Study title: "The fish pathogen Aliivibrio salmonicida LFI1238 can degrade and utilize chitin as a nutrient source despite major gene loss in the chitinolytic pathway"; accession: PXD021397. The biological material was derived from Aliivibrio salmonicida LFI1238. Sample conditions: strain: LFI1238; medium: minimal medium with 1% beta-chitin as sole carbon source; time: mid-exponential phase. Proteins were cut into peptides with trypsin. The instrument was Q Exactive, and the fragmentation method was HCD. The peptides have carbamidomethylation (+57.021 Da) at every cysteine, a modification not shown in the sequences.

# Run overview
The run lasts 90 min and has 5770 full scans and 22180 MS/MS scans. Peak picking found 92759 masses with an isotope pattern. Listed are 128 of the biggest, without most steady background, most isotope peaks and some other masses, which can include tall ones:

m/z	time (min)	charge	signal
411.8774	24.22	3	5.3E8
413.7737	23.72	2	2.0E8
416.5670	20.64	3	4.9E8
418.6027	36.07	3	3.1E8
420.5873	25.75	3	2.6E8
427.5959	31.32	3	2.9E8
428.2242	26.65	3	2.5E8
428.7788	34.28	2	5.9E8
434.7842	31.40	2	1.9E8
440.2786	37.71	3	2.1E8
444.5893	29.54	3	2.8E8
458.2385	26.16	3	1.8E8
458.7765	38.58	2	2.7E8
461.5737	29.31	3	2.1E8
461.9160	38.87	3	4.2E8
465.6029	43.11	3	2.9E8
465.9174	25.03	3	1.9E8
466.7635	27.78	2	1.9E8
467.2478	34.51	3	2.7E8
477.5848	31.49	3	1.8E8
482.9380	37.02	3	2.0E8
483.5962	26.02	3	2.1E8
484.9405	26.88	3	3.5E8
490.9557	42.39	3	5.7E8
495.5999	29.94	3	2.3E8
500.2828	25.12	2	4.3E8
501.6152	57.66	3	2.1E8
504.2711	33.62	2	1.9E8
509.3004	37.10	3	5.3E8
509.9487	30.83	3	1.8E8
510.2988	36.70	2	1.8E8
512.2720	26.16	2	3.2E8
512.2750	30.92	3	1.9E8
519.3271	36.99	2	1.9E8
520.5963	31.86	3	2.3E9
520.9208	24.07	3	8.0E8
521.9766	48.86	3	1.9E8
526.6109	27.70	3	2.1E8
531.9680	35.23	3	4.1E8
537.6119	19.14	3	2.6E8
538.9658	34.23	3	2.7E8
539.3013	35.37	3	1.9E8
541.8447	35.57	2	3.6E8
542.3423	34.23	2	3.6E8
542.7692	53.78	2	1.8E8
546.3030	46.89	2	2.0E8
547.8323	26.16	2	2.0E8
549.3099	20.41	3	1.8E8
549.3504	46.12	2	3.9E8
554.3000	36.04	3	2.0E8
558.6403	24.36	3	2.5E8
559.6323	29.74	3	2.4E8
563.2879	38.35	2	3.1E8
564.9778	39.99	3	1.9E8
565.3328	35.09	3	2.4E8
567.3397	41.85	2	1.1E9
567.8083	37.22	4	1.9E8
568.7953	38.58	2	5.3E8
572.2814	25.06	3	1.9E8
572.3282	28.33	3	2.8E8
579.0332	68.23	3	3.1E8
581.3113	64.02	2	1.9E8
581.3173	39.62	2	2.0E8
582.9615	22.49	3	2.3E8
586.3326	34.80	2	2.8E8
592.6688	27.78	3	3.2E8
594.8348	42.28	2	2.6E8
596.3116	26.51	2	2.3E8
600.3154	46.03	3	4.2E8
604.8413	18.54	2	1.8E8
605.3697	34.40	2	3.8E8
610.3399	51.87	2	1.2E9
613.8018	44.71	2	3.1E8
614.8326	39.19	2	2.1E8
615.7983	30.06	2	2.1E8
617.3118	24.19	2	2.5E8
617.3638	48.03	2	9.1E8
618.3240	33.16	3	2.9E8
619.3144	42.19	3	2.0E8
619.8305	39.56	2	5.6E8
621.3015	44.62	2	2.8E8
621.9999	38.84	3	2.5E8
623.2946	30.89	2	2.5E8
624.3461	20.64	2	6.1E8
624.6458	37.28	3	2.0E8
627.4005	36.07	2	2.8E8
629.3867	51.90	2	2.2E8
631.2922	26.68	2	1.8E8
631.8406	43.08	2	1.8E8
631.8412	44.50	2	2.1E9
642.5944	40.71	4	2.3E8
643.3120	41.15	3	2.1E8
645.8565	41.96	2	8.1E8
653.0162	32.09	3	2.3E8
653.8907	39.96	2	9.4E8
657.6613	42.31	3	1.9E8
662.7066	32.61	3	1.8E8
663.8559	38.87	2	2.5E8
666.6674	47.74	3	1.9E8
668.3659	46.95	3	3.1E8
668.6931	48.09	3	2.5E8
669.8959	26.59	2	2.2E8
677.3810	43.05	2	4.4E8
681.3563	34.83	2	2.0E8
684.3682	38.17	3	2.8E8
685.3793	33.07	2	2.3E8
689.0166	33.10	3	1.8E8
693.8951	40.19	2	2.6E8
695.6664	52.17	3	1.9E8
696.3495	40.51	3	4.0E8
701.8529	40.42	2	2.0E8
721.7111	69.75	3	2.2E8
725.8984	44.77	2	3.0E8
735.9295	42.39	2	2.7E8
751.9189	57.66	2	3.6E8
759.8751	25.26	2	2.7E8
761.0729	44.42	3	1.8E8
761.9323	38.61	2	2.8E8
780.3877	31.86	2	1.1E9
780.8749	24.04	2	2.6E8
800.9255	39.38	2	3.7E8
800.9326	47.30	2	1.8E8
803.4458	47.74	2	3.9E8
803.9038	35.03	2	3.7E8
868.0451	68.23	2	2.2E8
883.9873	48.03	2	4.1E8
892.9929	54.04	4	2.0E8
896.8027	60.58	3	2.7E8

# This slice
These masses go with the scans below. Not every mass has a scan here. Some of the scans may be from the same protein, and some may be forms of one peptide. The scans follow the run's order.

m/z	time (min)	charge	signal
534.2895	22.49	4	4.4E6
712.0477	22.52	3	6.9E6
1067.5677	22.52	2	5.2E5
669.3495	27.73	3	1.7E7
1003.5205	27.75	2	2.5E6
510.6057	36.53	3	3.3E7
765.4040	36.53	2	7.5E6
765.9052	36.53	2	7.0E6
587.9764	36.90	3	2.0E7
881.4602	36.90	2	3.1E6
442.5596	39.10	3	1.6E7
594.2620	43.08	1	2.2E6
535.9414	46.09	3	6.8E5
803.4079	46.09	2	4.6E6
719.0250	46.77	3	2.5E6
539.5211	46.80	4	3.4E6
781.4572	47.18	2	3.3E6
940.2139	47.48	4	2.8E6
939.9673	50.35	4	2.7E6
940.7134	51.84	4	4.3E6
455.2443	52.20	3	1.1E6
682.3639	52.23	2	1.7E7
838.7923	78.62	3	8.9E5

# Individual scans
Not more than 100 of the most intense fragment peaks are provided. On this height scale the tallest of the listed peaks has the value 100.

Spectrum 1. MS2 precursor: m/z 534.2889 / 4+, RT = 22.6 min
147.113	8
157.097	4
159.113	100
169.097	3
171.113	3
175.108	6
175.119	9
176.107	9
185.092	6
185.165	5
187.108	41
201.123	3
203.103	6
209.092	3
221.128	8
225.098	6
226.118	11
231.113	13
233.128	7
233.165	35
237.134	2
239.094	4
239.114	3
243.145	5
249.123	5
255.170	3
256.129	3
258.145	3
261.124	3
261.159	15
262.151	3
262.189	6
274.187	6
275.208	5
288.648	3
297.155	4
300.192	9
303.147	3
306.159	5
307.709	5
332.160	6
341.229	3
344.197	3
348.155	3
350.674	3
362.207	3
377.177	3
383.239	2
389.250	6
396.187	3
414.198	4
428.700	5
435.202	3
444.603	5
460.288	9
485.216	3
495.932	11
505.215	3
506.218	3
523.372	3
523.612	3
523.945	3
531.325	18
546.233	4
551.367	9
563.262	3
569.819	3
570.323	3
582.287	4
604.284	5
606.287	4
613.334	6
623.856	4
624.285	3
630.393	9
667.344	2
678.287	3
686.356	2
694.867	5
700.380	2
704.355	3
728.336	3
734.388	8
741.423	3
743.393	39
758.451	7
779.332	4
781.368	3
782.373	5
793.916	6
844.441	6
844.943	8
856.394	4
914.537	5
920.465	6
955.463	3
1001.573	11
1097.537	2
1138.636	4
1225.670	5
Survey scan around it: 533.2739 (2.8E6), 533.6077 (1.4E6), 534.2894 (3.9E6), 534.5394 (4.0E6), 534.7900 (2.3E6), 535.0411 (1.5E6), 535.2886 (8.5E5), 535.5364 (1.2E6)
Fragment matches:
147.113	y1 +K
275.208	y2 +K
389.250	y3 +N
460.288	y4 +A
531.325	y5 +A
630.393	y6 +V
758.451	y7 +Q
914.537	y9 +GV
1001.573	y10 +S
1138.636	y11 +H
569.819	y11²⁺
1225.670	y12 +S
613.334	y12²⁺
694.867	y13²⁺ +Y
743.393	y14²⁺ +P
495.932	y14³⁺
793.916	y15²⁺ +T
844.441	y16²⁺ +T
187.108	b2 +SV
300.192	b3 +L
741.423	y7-NH3
686.356	y13-NH3²⁺
734.388	y14-H2O²⁺
169.097	b2-H2O
159.113	a2
157.097	int(GV)
171.113	int(VA)
175.108	int(TT-CO)
185.092	int(TT-H2O)
203.103	int(TT)
221.128	int(FT-CO)
225.098	int(SH)
231.113	int(FT-H2O)
233.128	int(PY-CO)
233.165	int(LF-CO)
243.145	int(NK)
249.123	int(FT)
261.124	int(PY)
261.159	int(LF)
344.197	int(LFT-H2O)
348.155	int(PYS)
362.207	int(LFT)
485.216	int(PYSH)
570.323	y11²⁺ iso1
844.943	y16²⁺ iso1
Proposed sequence: SVLFTTPYSHSGVQVAANKK, high, 99%
Protein: Bacterial extracellular solute-binding protein (VSAL_II0445, B6ER69)
Further peaks fit a co-eluting peptide: ALRPLPEKFHGLTDQEMR, 4+, precursor 535.29. Ions: y1 175.119, y2 306.159, b3 341.229, y3 435.202, b5 551.367, y4 563.262, y5 678.287, y6 779.332

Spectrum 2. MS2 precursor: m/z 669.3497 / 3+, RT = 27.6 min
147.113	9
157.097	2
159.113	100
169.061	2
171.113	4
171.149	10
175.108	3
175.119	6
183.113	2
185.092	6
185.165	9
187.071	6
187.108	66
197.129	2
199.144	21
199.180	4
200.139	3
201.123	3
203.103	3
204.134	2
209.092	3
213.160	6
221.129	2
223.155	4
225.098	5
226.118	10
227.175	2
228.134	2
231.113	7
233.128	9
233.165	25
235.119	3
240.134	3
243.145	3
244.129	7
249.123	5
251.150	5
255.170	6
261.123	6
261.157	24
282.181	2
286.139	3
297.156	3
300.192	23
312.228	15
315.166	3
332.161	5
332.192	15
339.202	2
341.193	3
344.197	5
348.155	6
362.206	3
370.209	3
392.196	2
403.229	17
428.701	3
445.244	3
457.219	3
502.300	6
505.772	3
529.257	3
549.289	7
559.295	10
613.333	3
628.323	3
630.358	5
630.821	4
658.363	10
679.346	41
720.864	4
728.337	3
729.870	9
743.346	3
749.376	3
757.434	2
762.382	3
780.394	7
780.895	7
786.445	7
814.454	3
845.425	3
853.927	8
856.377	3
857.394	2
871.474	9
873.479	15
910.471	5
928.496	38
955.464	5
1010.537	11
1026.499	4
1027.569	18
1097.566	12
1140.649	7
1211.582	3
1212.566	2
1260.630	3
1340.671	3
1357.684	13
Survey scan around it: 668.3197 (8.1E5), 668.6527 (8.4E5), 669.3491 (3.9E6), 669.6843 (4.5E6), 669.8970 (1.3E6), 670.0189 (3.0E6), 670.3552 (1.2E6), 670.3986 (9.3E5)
Against scan 1, the neutral mass is about 128.10 Da lighter. Recurring here: scan 1's b2, b3 and y1. Moved by the same mass: that scan's y3 to 261.157 (y2 here), y4 to 332.192 (y3 here), y5 to 403.229 (y4 here), y6 to 502.300 (y5 here), y7 to 630.358 (y6 here).
Fragment matches:
147.113	y1 +K
261.157	y2 +N
332.192	y3 +A
403.229	y4 +A
502.300	y5 +V
630.358	y6 +Q
786.445	y8 +GV
873.479	y9 +S
1010.537	y10 +H
505.772	y10²⁺
1097.566	y11 +S
549.289	y11²⁺
1260.630	y12 +Y
630.821	y12²⁺
1357.684	y13 +P
679.346	y13²⁺
729.870	y14²⁺ +T
780.394	y15²⁺ +T
853.927	y16²⁺ +F
910.471	y17²⁺ +L
187.108	b2 +SV
300.192	b3 +L
243.145	y2-H2O
244.129	y2-NH3
315.166	y3-NH3
613.333	y6-NH3
1340.671	y13-NH3
720.864	y14-H2O²⁺
282.181	b3-H2O
159.113	a2
157.097	int(GV)
171.113	int(VA)
175.108	int(TT-CO)
185.092	int(TT-H2O)
185.165	int(VL-CO)
200.139	int(VQ-CO)
203.103	int(TT)
213.160	int(VL)
221.129	int(FT-CO)
225.098	int(SH)
228.134	int(VQ)
231.113	int(FT-H2O)
233.128	int(PY-CO)
249.123	int(FT)
261.123	int(PY)
344.197	int(LFT-H2O)
348.155	int(PYS)
362.206	int(LFT)
370.209	int(QVAA)
780.895	y15²⁺ iso1
Proposed sequence: SVLFTTPYSHSGVQVAANK, high, 99%
Protein: Bacterial extracellular solute-binding protein (VSAL_II0445, B6ER69)
Further peaks fit a co-eluting peptide: VVIVGGGVVGANAAR, 2+, precursor 669.90. Ions: y1 175.119, b2 199.144, b3 312.228, y6 559.295, y7 658.363, y8 757.434, y9 814.454, y10 871.474, y11 928.496, y12 1027.569, y13 1140.649

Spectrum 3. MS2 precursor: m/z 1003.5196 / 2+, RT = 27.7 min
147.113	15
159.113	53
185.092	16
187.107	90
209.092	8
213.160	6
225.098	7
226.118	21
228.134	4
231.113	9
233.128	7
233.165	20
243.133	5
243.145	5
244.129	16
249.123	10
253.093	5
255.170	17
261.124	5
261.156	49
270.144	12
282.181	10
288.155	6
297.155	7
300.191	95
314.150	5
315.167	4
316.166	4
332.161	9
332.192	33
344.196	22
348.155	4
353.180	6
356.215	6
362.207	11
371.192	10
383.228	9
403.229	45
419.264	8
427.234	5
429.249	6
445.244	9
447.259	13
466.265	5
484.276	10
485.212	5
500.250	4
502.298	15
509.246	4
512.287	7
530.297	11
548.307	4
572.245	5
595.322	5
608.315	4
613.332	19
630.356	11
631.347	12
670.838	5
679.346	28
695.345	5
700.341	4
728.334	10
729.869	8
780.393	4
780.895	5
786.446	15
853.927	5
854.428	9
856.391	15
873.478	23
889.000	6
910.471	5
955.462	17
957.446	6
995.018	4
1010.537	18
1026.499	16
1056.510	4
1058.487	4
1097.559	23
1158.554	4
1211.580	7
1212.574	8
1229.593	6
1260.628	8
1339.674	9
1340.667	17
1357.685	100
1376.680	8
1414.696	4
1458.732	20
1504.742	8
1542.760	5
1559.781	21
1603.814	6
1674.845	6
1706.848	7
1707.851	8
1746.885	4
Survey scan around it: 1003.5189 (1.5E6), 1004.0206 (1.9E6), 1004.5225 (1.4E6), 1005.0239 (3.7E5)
The same neutral mass as scan 2, in a different charge state and at about the same time. Recurring here: scan 2's y11, y12, y13, y13²⁺, y14²⁺, y15²⁺, y16²⁺ and y17²⁺.
Fragment matches:
147.113	y1 +K
261.156	y2 +N
332.192	y3 +A
403.229	y4 +A
502.298	y5 +V
630.356	y6 +Q
786.446	y8 +GV
873.478	y9 +S
1010.537	y10 +H
1097.559	y11 +S
1260.628	y12 +Y
1357.685	y13 +P
679.346	y13²⁺
1458.732	y14 +T
729.869	y14²⁺
1559.781	y15 +T
780.393	y15²⁺
1706.848	y16 +F
853.927	y16²⁺
910.471	y17²⁺ +L
187.107	b2 +SV
300.191	b3 +L
447.259	b4 +F
548.307	b5 +T
1376.680	b13
1504.742	b14 +Q
1603.814	b15 +V
1674.845	b16 +A
243.145	y2-H2O
244.129	y2-NH3
315.167	y3-NH3
613.332	y6-NH3
1339.674	y13-H2O
1340.667	y13-NH3
670.838	y13-NH3²⁺
1542.760	y15-NH3
282.181	b3-H2O
429.249	b4-H2O
530.297	b5-H2O
631.347	b6-H2O
159.113	a2
419.264	a4
213.160	int(VL)
225.098	int(SH)
228.134	int(VQ)
231.113	int(FT-H2O)
233.128	int(PY-CO)
249.123	int(FT)
261.124	int(PY)
344.196	int(LFT-H2O)
348.155	int(PYS)
362.207	int(LFT)
485.212	int(PYSH)
572.245	int(PYSHS)
780.895	y15²⁺ iso1
854.428	y16²⁺ iso1
1707.851	y16 iso1
Proposed sequence: SVLFTTPYSHSGVQVAANK, high, 99%
Protein: Bacterial extracellular solute-binding protein (VSAL_II0445, B6ER69)

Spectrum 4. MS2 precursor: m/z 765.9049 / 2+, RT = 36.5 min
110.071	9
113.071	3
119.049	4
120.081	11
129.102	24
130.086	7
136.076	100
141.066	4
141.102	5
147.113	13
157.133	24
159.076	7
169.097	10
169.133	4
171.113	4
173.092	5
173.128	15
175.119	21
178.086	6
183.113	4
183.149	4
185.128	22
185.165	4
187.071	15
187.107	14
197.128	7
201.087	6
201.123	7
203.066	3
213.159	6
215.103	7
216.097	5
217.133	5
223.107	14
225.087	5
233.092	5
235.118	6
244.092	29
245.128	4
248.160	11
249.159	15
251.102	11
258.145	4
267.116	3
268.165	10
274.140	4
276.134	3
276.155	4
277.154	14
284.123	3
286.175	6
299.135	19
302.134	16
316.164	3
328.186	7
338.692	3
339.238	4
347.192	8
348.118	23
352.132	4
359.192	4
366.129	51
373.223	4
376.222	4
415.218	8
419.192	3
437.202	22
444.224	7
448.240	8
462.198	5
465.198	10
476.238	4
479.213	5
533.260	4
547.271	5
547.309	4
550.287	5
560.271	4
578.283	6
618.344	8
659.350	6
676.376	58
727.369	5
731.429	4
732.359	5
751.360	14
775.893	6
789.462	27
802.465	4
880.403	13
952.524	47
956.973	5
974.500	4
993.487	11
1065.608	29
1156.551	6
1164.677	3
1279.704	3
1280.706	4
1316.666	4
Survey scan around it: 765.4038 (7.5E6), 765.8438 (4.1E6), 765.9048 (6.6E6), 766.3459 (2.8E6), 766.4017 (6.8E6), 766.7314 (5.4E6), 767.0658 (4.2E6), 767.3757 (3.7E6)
Fragment matches:
175.119	y1 +R
676.376	y5
789.462	y6 +L
952.524	y7 +Y
1065.608	y8 +L
1164.677	y9 +V
1279.704	y10 +D
251.102	b2 +YS
366.129	b3 +D
465.198	b4 +V
578.283	b5 +L
659.350	y5-NH3
233.092	b2-H2O
348.118	b3-H2O
560.271	b5-H2O
223.107	a2
437.202	a4
550.287	a5
185.165	int(VL-CO)
187.107	int(DV-CO)
203.066	int(SD)
213.159	int(VL)
215.103	int(DV)
217.133	int(PF-CO)
245.128	int(PF)
249.159	int(LY-CO)
258.145	int(KE)
277.154	int(LY)
284.123	int(SDV-H2O)
302.134	int(SDV)
328.186	int(DVL)
373.223	int(PFK)
376.222	int(VLY)
415.218	int(SDVL)
120.081	Imm-F
136.076	Imm-Y
1280.706	y10 iso1
Proposed sequence: YSDVLYLPFKER picked at isotope +1, high, 99%
Protein: Bacterial extracellular solute-binding protein (VSAL_II0445, B6ER69)

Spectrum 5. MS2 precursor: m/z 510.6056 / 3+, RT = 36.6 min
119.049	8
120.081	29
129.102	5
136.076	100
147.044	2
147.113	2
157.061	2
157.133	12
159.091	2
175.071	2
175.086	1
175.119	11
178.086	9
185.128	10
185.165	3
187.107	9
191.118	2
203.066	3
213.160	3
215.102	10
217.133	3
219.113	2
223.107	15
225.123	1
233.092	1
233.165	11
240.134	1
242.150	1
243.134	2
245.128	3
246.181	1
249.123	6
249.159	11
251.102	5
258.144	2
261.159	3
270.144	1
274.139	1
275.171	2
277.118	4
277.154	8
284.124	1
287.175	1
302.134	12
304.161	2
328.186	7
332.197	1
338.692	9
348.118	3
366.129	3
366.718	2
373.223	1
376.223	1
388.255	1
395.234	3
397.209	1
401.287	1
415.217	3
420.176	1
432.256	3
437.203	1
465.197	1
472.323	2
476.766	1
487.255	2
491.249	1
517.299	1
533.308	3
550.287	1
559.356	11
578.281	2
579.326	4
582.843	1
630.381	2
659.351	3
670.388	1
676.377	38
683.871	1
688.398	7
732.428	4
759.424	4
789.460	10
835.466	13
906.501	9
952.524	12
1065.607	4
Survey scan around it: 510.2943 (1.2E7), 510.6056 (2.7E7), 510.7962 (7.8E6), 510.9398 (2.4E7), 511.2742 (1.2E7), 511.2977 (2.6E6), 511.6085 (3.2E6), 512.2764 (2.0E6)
Fragment matches:
175.119	y1 +R
304.161	y2 +E
432.256	y3 +K
579.326	y4 +F
676.377	y5 +P
338.692	y5²⁺
789.460	y6 +L
395.234	y6²⁺
952.524	y7 +Y
476.766	y7²⁺
1065.607	y8 +L
533.308	y8²⁺
582.843	y9²⁺ +V
683.871	y11²⁺ +SD
251.102	b2 +YS
366.129	b3 +D
465.197	b4 +V
578.281	b5 +L
659.351	y5-NH3
233.092	b2-H2O
348.118	b3-H2O
223.107	a2
437.203	a4
550.287	a5
175.071	int(SD-CO)
185.165	int(VL-CO)
187.107	int(DV-CO)
203.066	int(SD)
213.160	int(VL)
215.102	int(DV)
217.133	int(PF-CO)
240.134	int(KE-H2O)
245.128	int(PF)
249.159	int(LY-CO)
258.144	int(KE)
277.154	int(LY)
284.124	int(SDV-H2O)
302.134	int(SDV)
328.186	int(DVL)
373.223	int(PFK)
376.223	int(VLY)
415.217	int(SDVL)
491.249	int(DVLY)
120.081	Imm-F
136.076	Imm-Y
Proposed sequence: YSDVLYLPFKER, high, 99%
Protein: Bacterial extracellular solute-binding protein (VSAL_II0445, B6ER69)
Further peaks fit a co-eluting peptide: IAFESALLR, 2+, precursor 510.30. Ions: b2 185.128, b3 332.197, y3 401.287, y4 472.323, y5 559.356, y6 688.398, y7 835.466, y8 906.501

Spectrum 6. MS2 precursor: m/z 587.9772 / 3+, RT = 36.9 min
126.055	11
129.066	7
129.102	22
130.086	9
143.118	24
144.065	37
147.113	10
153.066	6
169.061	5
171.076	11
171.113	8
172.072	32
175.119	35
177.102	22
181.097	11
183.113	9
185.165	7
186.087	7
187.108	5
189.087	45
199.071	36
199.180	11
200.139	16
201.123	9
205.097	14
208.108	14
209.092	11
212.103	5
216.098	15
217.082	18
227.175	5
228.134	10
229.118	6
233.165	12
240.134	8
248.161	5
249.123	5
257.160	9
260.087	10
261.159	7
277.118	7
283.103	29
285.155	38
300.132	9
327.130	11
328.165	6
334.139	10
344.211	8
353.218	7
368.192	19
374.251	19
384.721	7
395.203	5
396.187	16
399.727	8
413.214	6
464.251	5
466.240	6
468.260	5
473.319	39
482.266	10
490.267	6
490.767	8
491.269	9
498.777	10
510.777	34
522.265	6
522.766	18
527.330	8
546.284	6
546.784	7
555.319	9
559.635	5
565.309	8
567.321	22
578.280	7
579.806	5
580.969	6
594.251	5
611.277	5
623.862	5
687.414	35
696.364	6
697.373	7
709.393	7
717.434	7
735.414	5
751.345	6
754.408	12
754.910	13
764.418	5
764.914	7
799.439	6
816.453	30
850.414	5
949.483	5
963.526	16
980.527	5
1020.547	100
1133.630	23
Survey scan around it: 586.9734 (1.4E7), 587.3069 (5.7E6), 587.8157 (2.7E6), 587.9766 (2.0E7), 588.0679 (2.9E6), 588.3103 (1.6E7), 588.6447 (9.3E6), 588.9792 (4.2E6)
Fragment matches:
175.119	y1 +R
374.251	y3 +AK
473.319	y4 +V
687.414	y6 +VD
344.211	y6²⁺
816.453	y7 +E
963.526	y8 +F
482.266	y8²⁺
1020.547	y9 +G
510.777	y9²⁺
1133.630	y10 +I
567.321	y10²⁺
623.862	y11²⁺ +L
709.393	y13²⁺ +GN
217.082	b2 +DT
399.727	y7-H2O²⁺
764.418	y14-H2O²⁺
764.914	y14-NH3²⁺
199.071	b2-H2O
327.130	b3-H2O
611.277	b6-H2O
189.087	a2
285.155	int(GNL)
300.132	int(QGN)
334.139	int(GFE)
413.214	int(QGNL)
Proposed sequence: DTQGNLIGFEVDVAKR, high, 99%
Protein: Bacterial extracellular solute-binding protein (VSAL_II0445, B6ER69)

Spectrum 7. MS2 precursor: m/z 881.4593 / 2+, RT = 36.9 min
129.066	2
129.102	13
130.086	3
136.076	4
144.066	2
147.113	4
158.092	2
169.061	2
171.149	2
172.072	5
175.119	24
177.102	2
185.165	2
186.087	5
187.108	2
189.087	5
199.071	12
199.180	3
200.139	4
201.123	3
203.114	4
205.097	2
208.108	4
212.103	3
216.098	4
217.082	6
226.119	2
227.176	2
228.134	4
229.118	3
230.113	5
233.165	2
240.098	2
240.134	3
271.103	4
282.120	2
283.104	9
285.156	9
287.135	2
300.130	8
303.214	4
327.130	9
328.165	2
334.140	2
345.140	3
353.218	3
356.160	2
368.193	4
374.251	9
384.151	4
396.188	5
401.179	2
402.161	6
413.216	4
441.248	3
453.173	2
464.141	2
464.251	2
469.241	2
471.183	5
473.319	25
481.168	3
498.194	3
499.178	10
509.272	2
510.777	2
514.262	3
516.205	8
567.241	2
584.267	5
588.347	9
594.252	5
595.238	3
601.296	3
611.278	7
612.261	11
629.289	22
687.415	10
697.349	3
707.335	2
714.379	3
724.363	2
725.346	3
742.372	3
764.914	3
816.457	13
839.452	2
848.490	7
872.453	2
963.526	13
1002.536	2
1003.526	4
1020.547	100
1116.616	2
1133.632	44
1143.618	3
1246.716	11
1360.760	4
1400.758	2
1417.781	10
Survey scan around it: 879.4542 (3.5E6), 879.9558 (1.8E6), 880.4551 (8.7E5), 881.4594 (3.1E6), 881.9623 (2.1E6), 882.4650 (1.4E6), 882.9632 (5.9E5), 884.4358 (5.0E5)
Same neutral mass as scan 6, at another charge and at about the same time. The peaks in common include that scan's y3, y4, y6, y7, y8, y9, y9²⁺ and y10.
Fragment matches:
175.119	y1 +R
303.214	y2 +K
374.251	y3 +A
473.319	y4 +V
588.347	y5 +D
687.415	y6 +V
816.457	y7 +E
963.526	y8 +F
1020.547	y9 +G
510.777	y9²⁺
1133.632	y10 +I
1246.716	y11 +L
1360.760	y12 +N
1417.781	y13 +G
217.082	b2 +DT
345.140	b3 +Q
402.161	b4 +G
516.205	b5 +N
629.289	b6 +L
742.372	b7 +I
158.092	y1-NH3
1002.536	y9-H2O
1003.526	y9-NH3
1400.758	y13-NH3
764.914	y14-NH3²⁺
199.071	b2-H2O
327.130	b3-H2O
384.151	b4-H2O
498.194	b5-H2O
499.178	b5-NH3
611.278	b6-H2O
612.261	b6-NH3
724.363	b7-H2O
725.346	b7-NH3
189.087	a2
601.296	a6
714.379	a7
872.453	p-H2O²⁺
172.072	int(GN)
177.102	int(GF-CO)
186.087	int(QG)
199.180	int(LI-CO)
200.139	int(AK)
201.123	int(EV-CO)
205.097	int(GF)
212.103	int(TQ-H2O)
227.176	int(LI)
228.134	int(NL)
229.118	int(EV)
230.113	int(TQ)
285.156	int(GNL)
287.135	int(TQG)
300.130	int(QGN)
334.140	int(GFE)
401.179	int(TQGN)
413.216	int(QGNL)
Proposed sequence: DTQGNLIGFEVDVAKR, high, 99%
Protein: Bacterial extracellular solute-binding protein (VSAL_II0445, B6ER69)

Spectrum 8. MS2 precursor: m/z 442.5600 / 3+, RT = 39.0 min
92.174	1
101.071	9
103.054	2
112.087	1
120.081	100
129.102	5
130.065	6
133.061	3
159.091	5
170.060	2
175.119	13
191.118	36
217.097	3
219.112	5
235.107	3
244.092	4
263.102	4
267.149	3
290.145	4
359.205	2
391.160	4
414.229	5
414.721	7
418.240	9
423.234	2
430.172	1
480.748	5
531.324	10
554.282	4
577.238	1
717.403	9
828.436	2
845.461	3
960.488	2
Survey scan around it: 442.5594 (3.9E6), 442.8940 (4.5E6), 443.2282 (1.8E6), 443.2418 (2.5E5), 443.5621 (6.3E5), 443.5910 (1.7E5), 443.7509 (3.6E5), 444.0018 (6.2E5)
Fragment matches:
175.119	y1 +R
290.145	y2 +D
418.240	y3 +K
531.324	y4 +I
717.403	y5 +W
359.205	y5²⁺
845.461	y6 +Q
423.234	y6²⁺
960.488	y7 +D
480.748	y7²⁺
554.282	y8²⁺ +F
219.112	b2 +AF
828.436	y6-NH3
414.229	y6-H2O²⁺
414.721	y6-NH3²⁺
191.118	a2
235.107	int(FD-CO)
244.092	int(DQ)
263.102	int(FD)
391.160	int(FDQ)
430.172	int(DQW)
577.238	int(FDQW)
101.071	Imm-Q
112.087	Imm-R-NH3
120.081	Imm-F
159.091	Imm-W
Proposed sequence: AFFDQWIKDR, high, 99%
Protein: Bacterial extracellular solute-binding protein (VSAL_II0445, B6ER69)

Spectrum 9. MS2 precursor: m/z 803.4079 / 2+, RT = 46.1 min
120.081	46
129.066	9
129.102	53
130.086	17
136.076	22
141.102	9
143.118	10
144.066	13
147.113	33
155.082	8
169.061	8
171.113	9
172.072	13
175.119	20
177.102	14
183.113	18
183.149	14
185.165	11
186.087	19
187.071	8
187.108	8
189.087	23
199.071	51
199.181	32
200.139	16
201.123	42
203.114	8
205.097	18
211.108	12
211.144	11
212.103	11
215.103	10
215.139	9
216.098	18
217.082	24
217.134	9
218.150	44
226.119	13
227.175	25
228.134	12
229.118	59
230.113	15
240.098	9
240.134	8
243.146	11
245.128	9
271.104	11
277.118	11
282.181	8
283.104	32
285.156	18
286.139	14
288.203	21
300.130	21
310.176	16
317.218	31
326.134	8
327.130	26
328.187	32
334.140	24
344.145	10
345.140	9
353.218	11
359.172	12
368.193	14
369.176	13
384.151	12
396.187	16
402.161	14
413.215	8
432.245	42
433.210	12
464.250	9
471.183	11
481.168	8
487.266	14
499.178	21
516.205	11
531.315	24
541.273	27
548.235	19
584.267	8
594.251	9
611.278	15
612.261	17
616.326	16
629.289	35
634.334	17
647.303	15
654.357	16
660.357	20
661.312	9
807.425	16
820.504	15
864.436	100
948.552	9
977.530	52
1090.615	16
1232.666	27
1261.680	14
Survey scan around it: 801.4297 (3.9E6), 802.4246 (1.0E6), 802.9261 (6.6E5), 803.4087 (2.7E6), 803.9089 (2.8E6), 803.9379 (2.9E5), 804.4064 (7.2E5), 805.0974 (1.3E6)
Against scan 7, the neutral mass is about 156.10 Da lighter. The peaks in common include scan 7's b2, b3, b4, b5 and b6. Moved by the same mass: scan 7's y2 to 147.113 (y1 here), y3 to 218.150 (y2 here), y4 to 317.218 (y3 here), y5 to 432.245 (y4 here), y6 to 531.315 (y5 here).
Fragment matches:
147.113	y1 +K
218.150	y2 +A
317.218	y3 +V
432.245	y4 +D
531.315	y5 +V
660.357	y6 +E
807.425	y7 +F
977.530	y9 +IG
1090.615	y10 +L
1261.680	y12 +GN
217.082	b2 +DT
345.140	b3 +Q
402.161	b4 +G
516.205	b5 +N
629.289	b6 +L
129.102	y1-H2O
130.086	y1-NH3
200.139	y2-H2O
201.123	y2-NH3
199.071	b2-H2O
327.130	b3-H2O
384.151	b4-H2O
499.178	b5-NH3
611.278	b6-H2O
612.261	b6-NH3
189.087	a2
143.118	int(IG-CO)
171.113	int(IG)
172.072	int(GN)
177.102	int(GF-CO)
186.087	int(QG)
187.108	int(VD-CO)
199.181	int(LI-CO)
205.097	int(GF)
211.108	int(EV-H2O)
212.103	int(TQ-H2O)
215.103	int(VD)
227.175	int(LI)
228.134	int(NL)
229.118	int(EV)
230.113	int(TQ)
277.118	int(FE)
285.156	int(GNL)
286.139	int(DVA)
300.130	int(QGN)
326.134	int(EVD-H2O)
334.140	int(GFE)
344.145	int(EVD)
413.215	int(QGNL)
433.210	int(GFEV)
120.081	Imm-F
Proposed sequence: DTQGNLIGFEVDVAK, high, 99%
Protein: Bacterial extracellular solute-binding protein (VSAL_II0445, B6ER69)

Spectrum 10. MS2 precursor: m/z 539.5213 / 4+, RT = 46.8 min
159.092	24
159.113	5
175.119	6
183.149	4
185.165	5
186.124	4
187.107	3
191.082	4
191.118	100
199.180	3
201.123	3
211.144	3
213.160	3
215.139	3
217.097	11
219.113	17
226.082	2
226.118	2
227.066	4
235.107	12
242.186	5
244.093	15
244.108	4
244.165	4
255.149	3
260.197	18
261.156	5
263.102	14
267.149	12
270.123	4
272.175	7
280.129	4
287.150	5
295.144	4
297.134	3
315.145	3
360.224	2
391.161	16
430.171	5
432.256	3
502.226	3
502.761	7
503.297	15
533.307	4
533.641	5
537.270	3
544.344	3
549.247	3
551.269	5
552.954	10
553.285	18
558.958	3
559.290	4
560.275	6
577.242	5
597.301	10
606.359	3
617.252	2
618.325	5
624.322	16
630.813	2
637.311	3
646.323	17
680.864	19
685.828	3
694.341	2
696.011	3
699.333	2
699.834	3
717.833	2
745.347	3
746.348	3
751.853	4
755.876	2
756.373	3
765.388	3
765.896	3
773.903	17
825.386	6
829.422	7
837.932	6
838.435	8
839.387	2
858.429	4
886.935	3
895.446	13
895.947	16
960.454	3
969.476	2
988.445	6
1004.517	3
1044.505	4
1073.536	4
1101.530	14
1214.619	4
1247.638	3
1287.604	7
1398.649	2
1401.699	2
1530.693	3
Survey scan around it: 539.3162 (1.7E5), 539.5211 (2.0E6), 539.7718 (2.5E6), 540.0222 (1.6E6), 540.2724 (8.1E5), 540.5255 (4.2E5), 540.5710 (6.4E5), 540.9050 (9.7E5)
Compared with scan 8, the neutral mass is about 829.40 Da heavier. Shared peaks include scan 8's b2. Shifted by that mass, divided by the ion's charge: that scan's y1 to 1004.517 (y8 here), y3 to 1247.638 (y10 here), y5²⁺ to 773.903 (y12²⁺ here), y6²⁺ to 837.932 (y13²⁺ here), y7²⁺ to 895.446 (y14²⁺ here).
Fragment matches:
260.197	y2 +LK
503.297	y4 +GW
618.325	y5 +D
1004.517	y8 +RTE
502.761	y8²⁺
560.275	y9²⁺ +D
1247.638	y10 +K
624.322	y10²⁺
680.864	y11²⁺ +I
773.903	y12²⁺ +W
837.932	y13²⁺ +Q
558.958	y13³⁺
895.446	y14²⁺ +D
597.301	y14³⁺
646.323	y15³⁺ +F
219.113	b2 +AF
242.186	y2-H2O
1101.530	y9-H2O
551.269	y9-H2O²⁺
765.388	y12-NH3²⁺
829.422	y13-NH3²⁺
886.935	y14-NH3²⁺
191.118	a2
235.107	int(FD-CO)
244.093	int(DQ)
244.108	int(GW)
263.102	int(FD)
267.149	int(FF-CO)
287.150	int(QW-CO)
295.144	int(FF)
315.145	int(QW)
391.161	int(FDQ)
430.171	int(DQW)
502.226	int(DRTE)
577.242	int(FDQW)
159.092	Imm-W
559.290	y13³⁺ iso1
765.896	y12-NH3²⁺ iso1
838.435	y13²⁺ iso1
895.947	y14²⁺ iso1
Proposed sequence: AFFDQWIKDRTEDGWLK, high, 99%
Protein: Bacterial extracellular solute-binding protein (VSAL_II0445, B6ER69)

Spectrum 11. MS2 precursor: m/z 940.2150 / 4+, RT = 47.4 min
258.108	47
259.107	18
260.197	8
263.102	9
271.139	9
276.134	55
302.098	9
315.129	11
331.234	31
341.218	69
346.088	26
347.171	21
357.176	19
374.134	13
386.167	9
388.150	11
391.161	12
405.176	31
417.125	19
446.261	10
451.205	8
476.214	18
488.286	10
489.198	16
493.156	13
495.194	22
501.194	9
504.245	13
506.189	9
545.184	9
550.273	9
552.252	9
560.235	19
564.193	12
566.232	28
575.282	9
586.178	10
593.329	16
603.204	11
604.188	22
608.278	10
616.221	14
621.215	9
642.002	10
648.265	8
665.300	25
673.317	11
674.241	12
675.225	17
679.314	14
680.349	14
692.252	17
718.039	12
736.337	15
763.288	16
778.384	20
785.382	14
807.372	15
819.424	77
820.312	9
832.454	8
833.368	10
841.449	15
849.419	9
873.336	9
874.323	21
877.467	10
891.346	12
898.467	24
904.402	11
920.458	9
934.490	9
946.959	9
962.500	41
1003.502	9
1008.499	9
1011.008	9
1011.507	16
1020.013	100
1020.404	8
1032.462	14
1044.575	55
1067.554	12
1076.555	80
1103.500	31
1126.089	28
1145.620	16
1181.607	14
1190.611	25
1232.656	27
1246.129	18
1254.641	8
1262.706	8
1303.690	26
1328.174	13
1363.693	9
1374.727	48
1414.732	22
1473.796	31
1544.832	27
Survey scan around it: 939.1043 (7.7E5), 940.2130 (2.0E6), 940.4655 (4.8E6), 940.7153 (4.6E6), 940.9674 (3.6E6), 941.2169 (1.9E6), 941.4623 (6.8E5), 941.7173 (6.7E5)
Fragment matches:
260.197	y2 +IK
331.234	y3 +A
446.261	y4 +D
593.329	y5 +F
819.424	y7 +PE
1044.575	y9 +PK
1145.620	y10 +T
1232.656	y11 +S
1303.690	y12 +A
1374.727	y13 +A
1473.796	y14 +V
1544.832	y15 +A
841.449	y16²⁺ +H
962.500	y19²⁺ +GNA
642.002	y19³⁺
1020.013	y20²⁺ +N(+0.98)
680.349	y20³⁺
1076.555	y21²⁺ +L
718.039	y21³⁺
1126.089	y22²⁺ +V
1190.611	y23²⁺ +E
1254.641	y24²⁺ +Q
1328.174	y25²⁺ +F
1363.693	y26²⁺ +A
341.218	b3 +VLQ
488.286	b4 +F
833.368	b7 +DDD
904.402	b8 +A
1032.462	b9 +Q
1103.500	b10 +A
1011.008	y20-H2O²⁺
1011.507	y20-NH3²⁺
1067.554	y21-H2O²⁺
1181.607	y23-H2O²⁺
1246.129	y24-NH3²⁺
258.108	int(QE)
263.102	int(FD)
271.139	int(AQA)
276.134	int(QF)
302.098	int(DDA)
315.129	int(DAQ)
346.088	int(DDD)
347.171	int(QAF)
357.176	int(QEV)
386.167	int(DAQA)
391.161	int(QFD)
405.176	int(FQE)
417.125	int(DDDA)
476.214	int(AFQE)
489.198	int(PEFD)
493.156	int(FDDD)
504.245	int(LQFD)
506.189	int(QFDD)
560.235	int(PEFDA)
673.317	int(PEFDAI)
Proposed sequence: VLQFDDDAQAFQEVLN(+0.98)GNAHAVAASTPKPEFDAIK, fairly high, 95%
Protein: Bacterial extracellular solute-binding protein (VSAL_II0445, B6ER69)

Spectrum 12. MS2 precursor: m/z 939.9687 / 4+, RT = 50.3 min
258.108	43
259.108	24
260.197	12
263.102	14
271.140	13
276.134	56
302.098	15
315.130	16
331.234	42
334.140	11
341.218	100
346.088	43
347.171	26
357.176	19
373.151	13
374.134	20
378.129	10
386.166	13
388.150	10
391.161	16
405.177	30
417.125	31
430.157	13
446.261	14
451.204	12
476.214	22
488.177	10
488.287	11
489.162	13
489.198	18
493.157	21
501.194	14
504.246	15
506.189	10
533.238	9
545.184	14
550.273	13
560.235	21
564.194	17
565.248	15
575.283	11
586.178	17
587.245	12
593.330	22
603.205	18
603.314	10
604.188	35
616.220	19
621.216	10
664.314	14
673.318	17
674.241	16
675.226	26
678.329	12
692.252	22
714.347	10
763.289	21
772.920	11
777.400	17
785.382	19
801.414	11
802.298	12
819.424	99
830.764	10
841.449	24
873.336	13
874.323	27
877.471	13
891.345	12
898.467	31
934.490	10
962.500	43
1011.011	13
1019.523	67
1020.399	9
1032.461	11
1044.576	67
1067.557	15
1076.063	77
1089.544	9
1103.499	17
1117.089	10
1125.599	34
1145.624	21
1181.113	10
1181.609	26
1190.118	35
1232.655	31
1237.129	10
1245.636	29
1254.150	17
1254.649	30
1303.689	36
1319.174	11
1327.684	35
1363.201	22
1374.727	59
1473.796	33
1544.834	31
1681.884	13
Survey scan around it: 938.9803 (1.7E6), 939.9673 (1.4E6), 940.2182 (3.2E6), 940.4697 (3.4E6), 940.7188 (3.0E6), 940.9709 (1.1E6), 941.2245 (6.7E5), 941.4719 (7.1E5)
Against scan 11, the neutral mass is about 0.99 Da lighter. Recurring here: that scan's y10, y11, y12, y13, y14, y15, y16²⁺ and y19²⁺. Shifted by that mass, divided by the ion's charge: that scan's y20²⁺ to 1019.523, y21²⁺ to 1076.063, y22²⁺ to 1125.599, y23²⁺ to 1190.118, y24²⁺ to 1254.150.
Fragment matches:
260.197	y2 +IK
331.234	y3 +A
446.261	y4 +D
593.330	y5 +F
819.424	y7 +PE
1044.576	y9 +PK
1145.624	y10 +T
1232.655	y11 +S
1303.689	y12 +A
1374.727	y13 +A
1473.796	y14 +V
1544.834	y15 +A
772.920	y15²⁺
1681.884	y16 +H
841.449	y16²⁺
962.500	y19²⁺ +GNA
1019.523	y20²⁺ +N
1076.063	y21²⁺ +L
1125.599	y22²⁺ +V
1190.118	y23²⁺ +E
1254.150	y24²⁺ +Q
1327.684	y25²⁺ +F
1363.201	y26²⁺ +A
341.218	b3 +VLQ
488.287	b4 +F
603.314	b5 +D
1032.461	b9
1103.499	b10 +A
801.414	y7-H2O
1011.011	y20-NH3²⁺
1067.557	y21-NH3²⁺
1117.089	y22-NH3²⁺
1181.113	y23-H2O²⁺
1181.609	y23-NH3²⁺
1245.636	y24-NH3²⁺
1319.174	y25-NH3²⁺
258.108	int(QE)
263.102	int(FD)
271.140	int(AQA)
276.134	int(QF)
302.098	int(DDA)
315.130	int(DAQ)
334.140	int(FDA)
346.088	int(DDD)
347.171	int(QAF)
357.176	int(QEV)
378.129	int(FDD)
386.166	int(DAQA)
391.161	int(QFD)
405.177	int(FQE)
417.125	int(DDDA)
430.157	int(DDAQ)
476.214	int(AFQE)
489.198	int(PEFD)
493.157	int(FDDD)
504.246	int(LQFD)
506.189	int(QFDD)
560.235	int(PEFDA)
673.318	int(PEFDAI)
714.347	int(PKPEFD)
1254.649	y24²⁺ iso1
Proposed sequence: VLQFDDDAQAFQEVLNGNAHAVAASTPKPEFDAIK, high, 99%
Protein: Bacterial extracellular solute-binding protein (VSAL_II0445, B6ER69)

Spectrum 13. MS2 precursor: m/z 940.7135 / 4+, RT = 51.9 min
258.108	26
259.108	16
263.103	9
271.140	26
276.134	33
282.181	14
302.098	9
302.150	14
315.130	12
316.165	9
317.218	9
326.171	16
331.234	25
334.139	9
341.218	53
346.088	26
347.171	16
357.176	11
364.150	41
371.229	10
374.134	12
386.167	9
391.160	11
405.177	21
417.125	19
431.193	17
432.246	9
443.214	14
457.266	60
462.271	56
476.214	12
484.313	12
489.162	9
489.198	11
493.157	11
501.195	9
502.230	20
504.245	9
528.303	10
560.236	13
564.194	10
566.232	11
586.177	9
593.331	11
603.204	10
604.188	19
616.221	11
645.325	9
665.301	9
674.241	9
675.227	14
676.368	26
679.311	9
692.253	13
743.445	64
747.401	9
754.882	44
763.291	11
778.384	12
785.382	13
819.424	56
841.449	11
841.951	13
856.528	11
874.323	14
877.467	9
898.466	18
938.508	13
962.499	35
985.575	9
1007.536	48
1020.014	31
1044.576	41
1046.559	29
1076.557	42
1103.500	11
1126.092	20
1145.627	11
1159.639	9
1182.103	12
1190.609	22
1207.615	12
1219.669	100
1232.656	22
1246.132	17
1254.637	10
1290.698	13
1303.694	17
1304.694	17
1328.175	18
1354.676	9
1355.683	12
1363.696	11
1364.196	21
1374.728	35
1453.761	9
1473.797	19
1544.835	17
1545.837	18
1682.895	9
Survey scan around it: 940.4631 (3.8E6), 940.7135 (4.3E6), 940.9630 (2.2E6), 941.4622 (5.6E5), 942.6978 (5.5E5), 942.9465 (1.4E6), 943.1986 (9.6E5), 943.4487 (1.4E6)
Fragment matches:
331.234	y3 +AIK
593.331	y5 +FD
819.424	y7 +PE
1044.576	y9 +PK
1145.627	y10 +T
1232.656	y11 +S
1303.694	y12 +A
1374.728	y13 +A
1473.797	y14 +V
1544.835	y15 +A
841.449	y16²⁺ +H
962.499	y19²⁺ +GNA
1020.014	y20²⁺ +N(+0.98)
1076.557	y21²⁺ +L
1126.092	y22²⁺ +V
1190.609	y23²⁺ +E
1254.637	y24²⁺ +Q
1328.175	y25²⁺ +F
1363.696	y26²⁺ +A
341.218	b3 +VLQ
1103.500	b10
1182.103	y23-NH3²⁺
1246.132	y24-NH3²⁺
1354.676	y26-H2O²⁺
271.140	int(AQA)
302.098	int(DDA)
315.130	int(DAQ)
334.139	int(FDA)
346.088	int(DDD)
347.171	int(QAF)
357.176	int(QEV)
386.167	int(DAQA)
391.160	int(QFD)
405.177	int(FQE)
417.125	int(DDDA)
476.214	int(AFQE)
489.198	int(PEFD)
493.157	int(FDDD)
504.245	int(LQFD)
560.236	int(PEFDA)
841.951	y16²⁺ iso1
1304.694	y12 iso1
1364.196	y26²⁺ iso1
1545.837	y15 iso1
Proposed sequence: VLQFDDDAQAFQEVLN(+0.98)GNAHAVAASTPKPEFDAIK picked at isotope +2, fairly high, 90%
Protein: Bacterial extracellular solute-binding protein (VSAL_II0445, B6ER69)

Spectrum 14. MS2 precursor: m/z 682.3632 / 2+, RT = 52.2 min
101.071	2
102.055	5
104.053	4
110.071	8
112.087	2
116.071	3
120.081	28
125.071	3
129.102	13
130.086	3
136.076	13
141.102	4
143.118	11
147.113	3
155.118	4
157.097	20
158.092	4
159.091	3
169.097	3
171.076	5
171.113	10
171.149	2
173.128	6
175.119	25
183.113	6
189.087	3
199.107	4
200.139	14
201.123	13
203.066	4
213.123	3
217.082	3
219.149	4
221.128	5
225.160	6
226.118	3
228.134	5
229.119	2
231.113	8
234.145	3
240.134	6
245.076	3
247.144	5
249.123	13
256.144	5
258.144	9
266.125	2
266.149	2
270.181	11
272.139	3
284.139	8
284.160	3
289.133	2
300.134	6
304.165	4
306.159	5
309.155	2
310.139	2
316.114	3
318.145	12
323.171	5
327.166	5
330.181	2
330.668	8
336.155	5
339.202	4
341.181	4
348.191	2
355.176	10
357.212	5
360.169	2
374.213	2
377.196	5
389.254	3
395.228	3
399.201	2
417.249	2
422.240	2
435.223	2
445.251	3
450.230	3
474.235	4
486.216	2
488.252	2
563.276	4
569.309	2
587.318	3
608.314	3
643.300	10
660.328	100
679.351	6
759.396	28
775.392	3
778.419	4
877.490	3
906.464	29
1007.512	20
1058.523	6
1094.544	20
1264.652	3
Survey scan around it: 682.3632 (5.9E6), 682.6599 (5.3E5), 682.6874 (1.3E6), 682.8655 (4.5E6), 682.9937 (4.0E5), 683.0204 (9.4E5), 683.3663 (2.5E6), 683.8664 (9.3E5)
Fragment matches:
175.119	y1 +R
306.159	y2 +M
377.196	y3 +A
563.276	y4 +W
660.328	y5 +P
759.396	y6 +V
906.464	y7 +F
1007.512	y8 +T
1094.544	y9 +S
1264.652	y11 +GL
157.097	b2 +VG
270.181	b3 +L
357.212	b4 +S
158.092	y1-NH3
289.133	y2-NH3
360.169	y3-NH3
643.300	y5-NH3
339.202	b4-H2O
587.318	b6-H2O
129.102	a2
143.118	int(GL-CO)
171.076	int(ST-H2O)
171.113	int(GL)
173.128	int(LS-CO)
183.113	int(LS-H2O)
189.087	int(ST)
201.123	int(LS)
219.149	int(FV-CO)
221.128	int(TF-CO)
231.113	int(TF-H2O)
240.134	int(GLS-H2O)
247.144	int(FV)
249.123	int(TF)
256.144	int(PW-CO)
258.144	int(GLS)
284.139	int(PW)
318.145	int(STF-H2O)
330.181	int(TFV-H2O)
336.155	int(STF)
348.191	int(TFV)
355.176	int(PWA)
435.223	int(STFV)
486.216	int(PWAM)
104.053	Imm-M
112.087	Imm-R-NH3
120.081	Imm-F
159.091	Imm-W
Proposed sequence: VGLSTFVPWAMR, high, 99%
Protein: Bacterial extracellular solute-binding protein (VSAL_II0445, B6ER69)

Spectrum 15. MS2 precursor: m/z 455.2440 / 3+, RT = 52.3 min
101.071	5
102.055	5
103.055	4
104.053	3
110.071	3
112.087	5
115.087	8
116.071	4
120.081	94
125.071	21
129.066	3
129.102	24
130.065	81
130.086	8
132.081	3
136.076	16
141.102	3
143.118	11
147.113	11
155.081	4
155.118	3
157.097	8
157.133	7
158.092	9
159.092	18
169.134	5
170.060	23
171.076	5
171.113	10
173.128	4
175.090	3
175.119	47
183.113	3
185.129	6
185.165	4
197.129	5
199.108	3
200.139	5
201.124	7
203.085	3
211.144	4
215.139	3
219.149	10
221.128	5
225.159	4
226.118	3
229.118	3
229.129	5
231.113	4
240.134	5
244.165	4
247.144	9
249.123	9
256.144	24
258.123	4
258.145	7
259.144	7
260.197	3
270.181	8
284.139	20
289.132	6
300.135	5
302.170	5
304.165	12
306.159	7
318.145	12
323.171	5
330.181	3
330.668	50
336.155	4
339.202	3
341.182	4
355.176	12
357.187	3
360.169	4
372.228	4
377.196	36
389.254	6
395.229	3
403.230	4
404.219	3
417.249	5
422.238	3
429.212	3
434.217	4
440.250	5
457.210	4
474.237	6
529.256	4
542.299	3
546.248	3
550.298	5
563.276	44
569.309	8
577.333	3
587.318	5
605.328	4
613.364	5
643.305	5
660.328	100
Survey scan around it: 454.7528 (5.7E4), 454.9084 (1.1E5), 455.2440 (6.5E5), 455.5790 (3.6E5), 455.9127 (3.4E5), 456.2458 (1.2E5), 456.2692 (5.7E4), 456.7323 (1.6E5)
The same neutral mass as scan 14, in a different charge state and at about the same time. Shared peaks include scan 14's b2, b3, y1, y2, y3, y4 and y5.
Fragment matches:
175.119	y1 +R
306.159	y2 +M
377.196	y3 +A
563.276	y4 +W
660.328	y5 +P
330.668	y5²⁺
157.097	b2 +VG
270.181	b3 +L
605.328	b6 +STF
158.092	y1-NH3
289.132	y2-NH3
360.169	y3-NH3
546.248	y4-NH3
643.305	y5-NH3
339.202	b4-H2O
440.250	b5-H2O
587.318	b6-H2O
129.102	a2
577.333	a6
143.118	int(GL-CO)
169.134	int(VP-CO)
171.113	int(GL)
173.128	int(LS-CO)
175.090	int(AM-CO)
183.113	int(LS-H2O)
197.129	int(VP)
201.124	int(LS)
203.085	int(AM)
219.149	int(FV-CO)
221.128	int(TF-CO)
231.113	int(TF-H2O)
240.134	int(GLS-H2O)
247.144	int(FV)
249.123	int(TF)
256.144	int(PW-CO)
258.123	int(WA)
258.145	int(GLS)
284.139	int(PW)
302.170	int(LST)
318.145	int(STF-H2O)
336.155	int(STF)
355.176	int(PWA)
104.053	Imm-M
112.087	Imm-R-NH3
120.081	Imm-F
159.092	Imm-W
Proposed sequence: VGLSTFVPWAMR, high, 99%
Protein: Bacterial extracellular solute-binding protein (VSAL_II0445, B6ER69)

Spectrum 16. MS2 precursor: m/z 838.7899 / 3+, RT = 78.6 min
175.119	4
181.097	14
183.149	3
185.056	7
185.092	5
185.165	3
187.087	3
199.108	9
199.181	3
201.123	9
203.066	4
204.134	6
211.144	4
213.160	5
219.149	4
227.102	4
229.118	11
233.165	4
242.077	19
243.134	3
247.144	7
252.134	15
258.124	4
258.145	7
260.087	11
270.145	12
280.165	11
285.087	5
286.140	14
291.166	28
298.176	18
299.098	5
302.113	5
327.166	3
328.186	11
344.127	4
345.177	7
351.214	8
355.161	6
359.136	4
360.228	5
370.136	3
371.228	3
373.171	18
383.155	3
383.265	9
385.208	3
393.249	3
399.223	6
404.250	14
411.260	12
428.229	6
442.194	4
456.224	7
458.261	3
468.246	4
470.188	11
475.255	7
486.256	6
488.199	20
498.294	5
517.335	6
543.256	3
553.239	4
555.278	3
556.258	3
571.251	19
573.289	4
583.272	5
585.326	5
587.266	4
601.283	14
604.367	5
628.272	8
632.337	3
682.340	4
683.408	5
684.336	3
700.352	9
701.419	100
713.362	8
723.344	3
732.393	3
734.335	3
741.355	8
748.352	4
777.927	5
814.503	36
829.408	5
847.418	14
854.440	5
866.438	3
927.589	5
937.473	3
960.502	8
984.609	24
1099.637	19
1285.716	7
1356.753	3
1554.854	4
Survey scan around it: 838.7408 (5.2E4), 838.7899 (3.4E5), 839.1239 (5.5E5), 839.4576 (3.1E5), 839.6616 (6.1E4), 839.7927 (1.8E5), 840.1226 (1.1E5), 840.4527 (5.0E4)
Fragment matches:
204.134	y2 +GK
291.166	y3 +S
404.250	y4 +I
517.335	y5 +L
604.367	y6 +S
701.419	y7 +P
351.214	y7²⁺
814.503	y8 +I
927.589	y9 +I
984.609	y10 +G
1099.637	y11 +D
1285.716	y12 +W
1356.753	y13 +A
1554.854	y15 +PT
777.927	y15²⁺
203.066	b2 +DS
260.087	b3 +G
373.171	b4 +L
488.199	b5 +D
601.283	b6 +I
700.352	b7 +V
847.418	b8 +F
960.502	b9 +I
683.408	y7-H2O
185.056	b2-H2O
242.077	b3-H2O
355.161	b4-H2O
470.188	b5-H2O
583.272	b6-H2O
682.340	b7-H2O
829.408	b8-H2O
345.177	a4
573.289	a6
181.097	int(PT-H2O)
183.149	int(IP-CO)
185.092	int(PS)
185.165	int(IV-CO)
199.108	int(PT)
201.123	int(SL)
211.144	int(IP)
213.160	int(IV)
219.149	int(VF-CO)
229.118	int(LD)
247.144	int(VF)
252.134	int(PTA-H2O)
258.124	int(AW)
258.145	int(SGL)
270.145	int(PTA)
280.165	int(IPS-H2O)
286.140	int(GLD)
298.176	int(IPS)
302.113	int(WD)
328.186	int(DIV)
359.136	int(WDG)
360.228	int(IVF)
371.228	int(LISG)
399.223	int(GLDI)
411.260	int(IIPS)
456.224	int(PTAW)
475.255	int(DIVF)
498.294	int(PSLIS)
571.251	int(PTAWD)
628.272	int(PTAWDG)
Proposed sequence: DSGLDIVFIPTAWDGIIPSLISGK, high, 99%
Protein: Bacterial extracellular solute-binding protein (VSAL_II0445, B6ER69)

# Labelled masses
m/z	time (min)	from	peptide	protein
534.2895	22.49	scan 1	SVLFTTPYSHSGVQVAANKK	Bacterial extracellular solute-binding protein (B6ER69)
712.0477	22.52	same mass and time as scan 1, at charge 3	SVLFTTPYSHSGVQVAANKK	Bacterial extracellular solute-binding protein (B6ER69)
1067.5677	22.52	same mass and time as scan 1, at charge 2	SVLFTTPYSHSGVQVAANKK	Bacterial extracellular solute-binding protein (B6ER69)
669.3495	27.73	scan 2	SVLFTTPYSHSGVQVAANK	Bacterial extracellular solute-binding protein (B6ER69)
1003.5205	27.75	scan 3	SVLFTTPYSHSGVQVAANK	Bacterial extracellular solute-binding protein (B6ER69)
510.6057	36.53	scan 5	YSDVLYLPFKER	Bacterial extracellular solute-binding protein (B6ER69)
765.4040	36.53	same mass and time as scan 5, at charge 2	YSDVLYLPFKER	Bacterial extracellular solute-binding protein (B6ER69)
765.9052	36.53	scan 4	YSDVLYLPFKER picked at isotope +1	Bacterial extracellular solute-binding protein (B6ER69)
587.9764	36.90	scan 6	DTQGNLIGFEVDVAKR	Bacterial extracellular solute-binding protein (B6ER69)
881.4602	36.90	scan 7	DTQGNLIGFEVDVAKR	Bacterial extracellular solute-binding protein (B6ER69)
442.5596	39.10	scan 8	AFFDQWIKDR	Bacterial extracellular solute-binding protein (B6ER69)
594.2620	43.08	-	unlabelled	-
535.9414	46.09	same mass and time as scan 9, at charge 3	DTQGNLIGFEVDVAK	Bacterial extracellular solute-binding protein (B6ER69)
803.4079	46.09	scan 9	DTQGNLIGFEVDVAK	Bacterial extracellular solute-binding protein (B6ER69)
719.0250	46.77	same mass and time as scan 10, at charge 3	AFFDQWIKDRTEDGWLK	Bacterial extracellular solute-binding protein (B6ER69)
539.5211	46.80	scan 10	AFFDQWIKDRTEDGWLK	Bacterial extracellular solute-binding protein (B6ER69)
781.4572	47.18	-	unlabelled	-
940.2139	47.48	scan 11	VLQFDDDAQAFQEVLN(+0.98)GNAHAVAASTPKPEFDAIK	Bacterial extracellular solute-binding protein (B6ER69)
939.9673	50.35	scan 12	VLQFDDDAQAFQEVLNGNAHAVAASTPKPEFDAIK	Bacterial extracellular solute-binding protein (B6ER69)
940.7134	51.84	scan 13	VLQFDDDAQAFQEVLN(+0.98)GNAHAVAASTPKPEFDAIK picked at isotope +2	Bacterial extracellular solute-binding protein (B6ER69)
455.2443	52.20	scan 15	VGLSTFVPWAMR	Bacterial extracellular solute-binding protein (B6ER69)
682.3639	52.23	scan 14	VGLSTFVPWAMR	Bacterial extracellular solute-binding protein (B6ER69)
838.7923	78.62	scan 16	DSGLDIVFIPTAWDGIIPSLISGK	Bacterial extracellular solute-binding protein (B6ER69)

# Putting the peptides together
- Scans 1, 2, 3, 4, 5, 6, 7, 8, 9, 10, 11, 12, 13, 14, 15 and 16: 10 peptides of Bacterial extracellular solute-binding protein (VSAL_II0445, B6ER69). These scans cover residues 39-66, 70-93, 110-129, 167-213 and 232-248 of its 266 residues.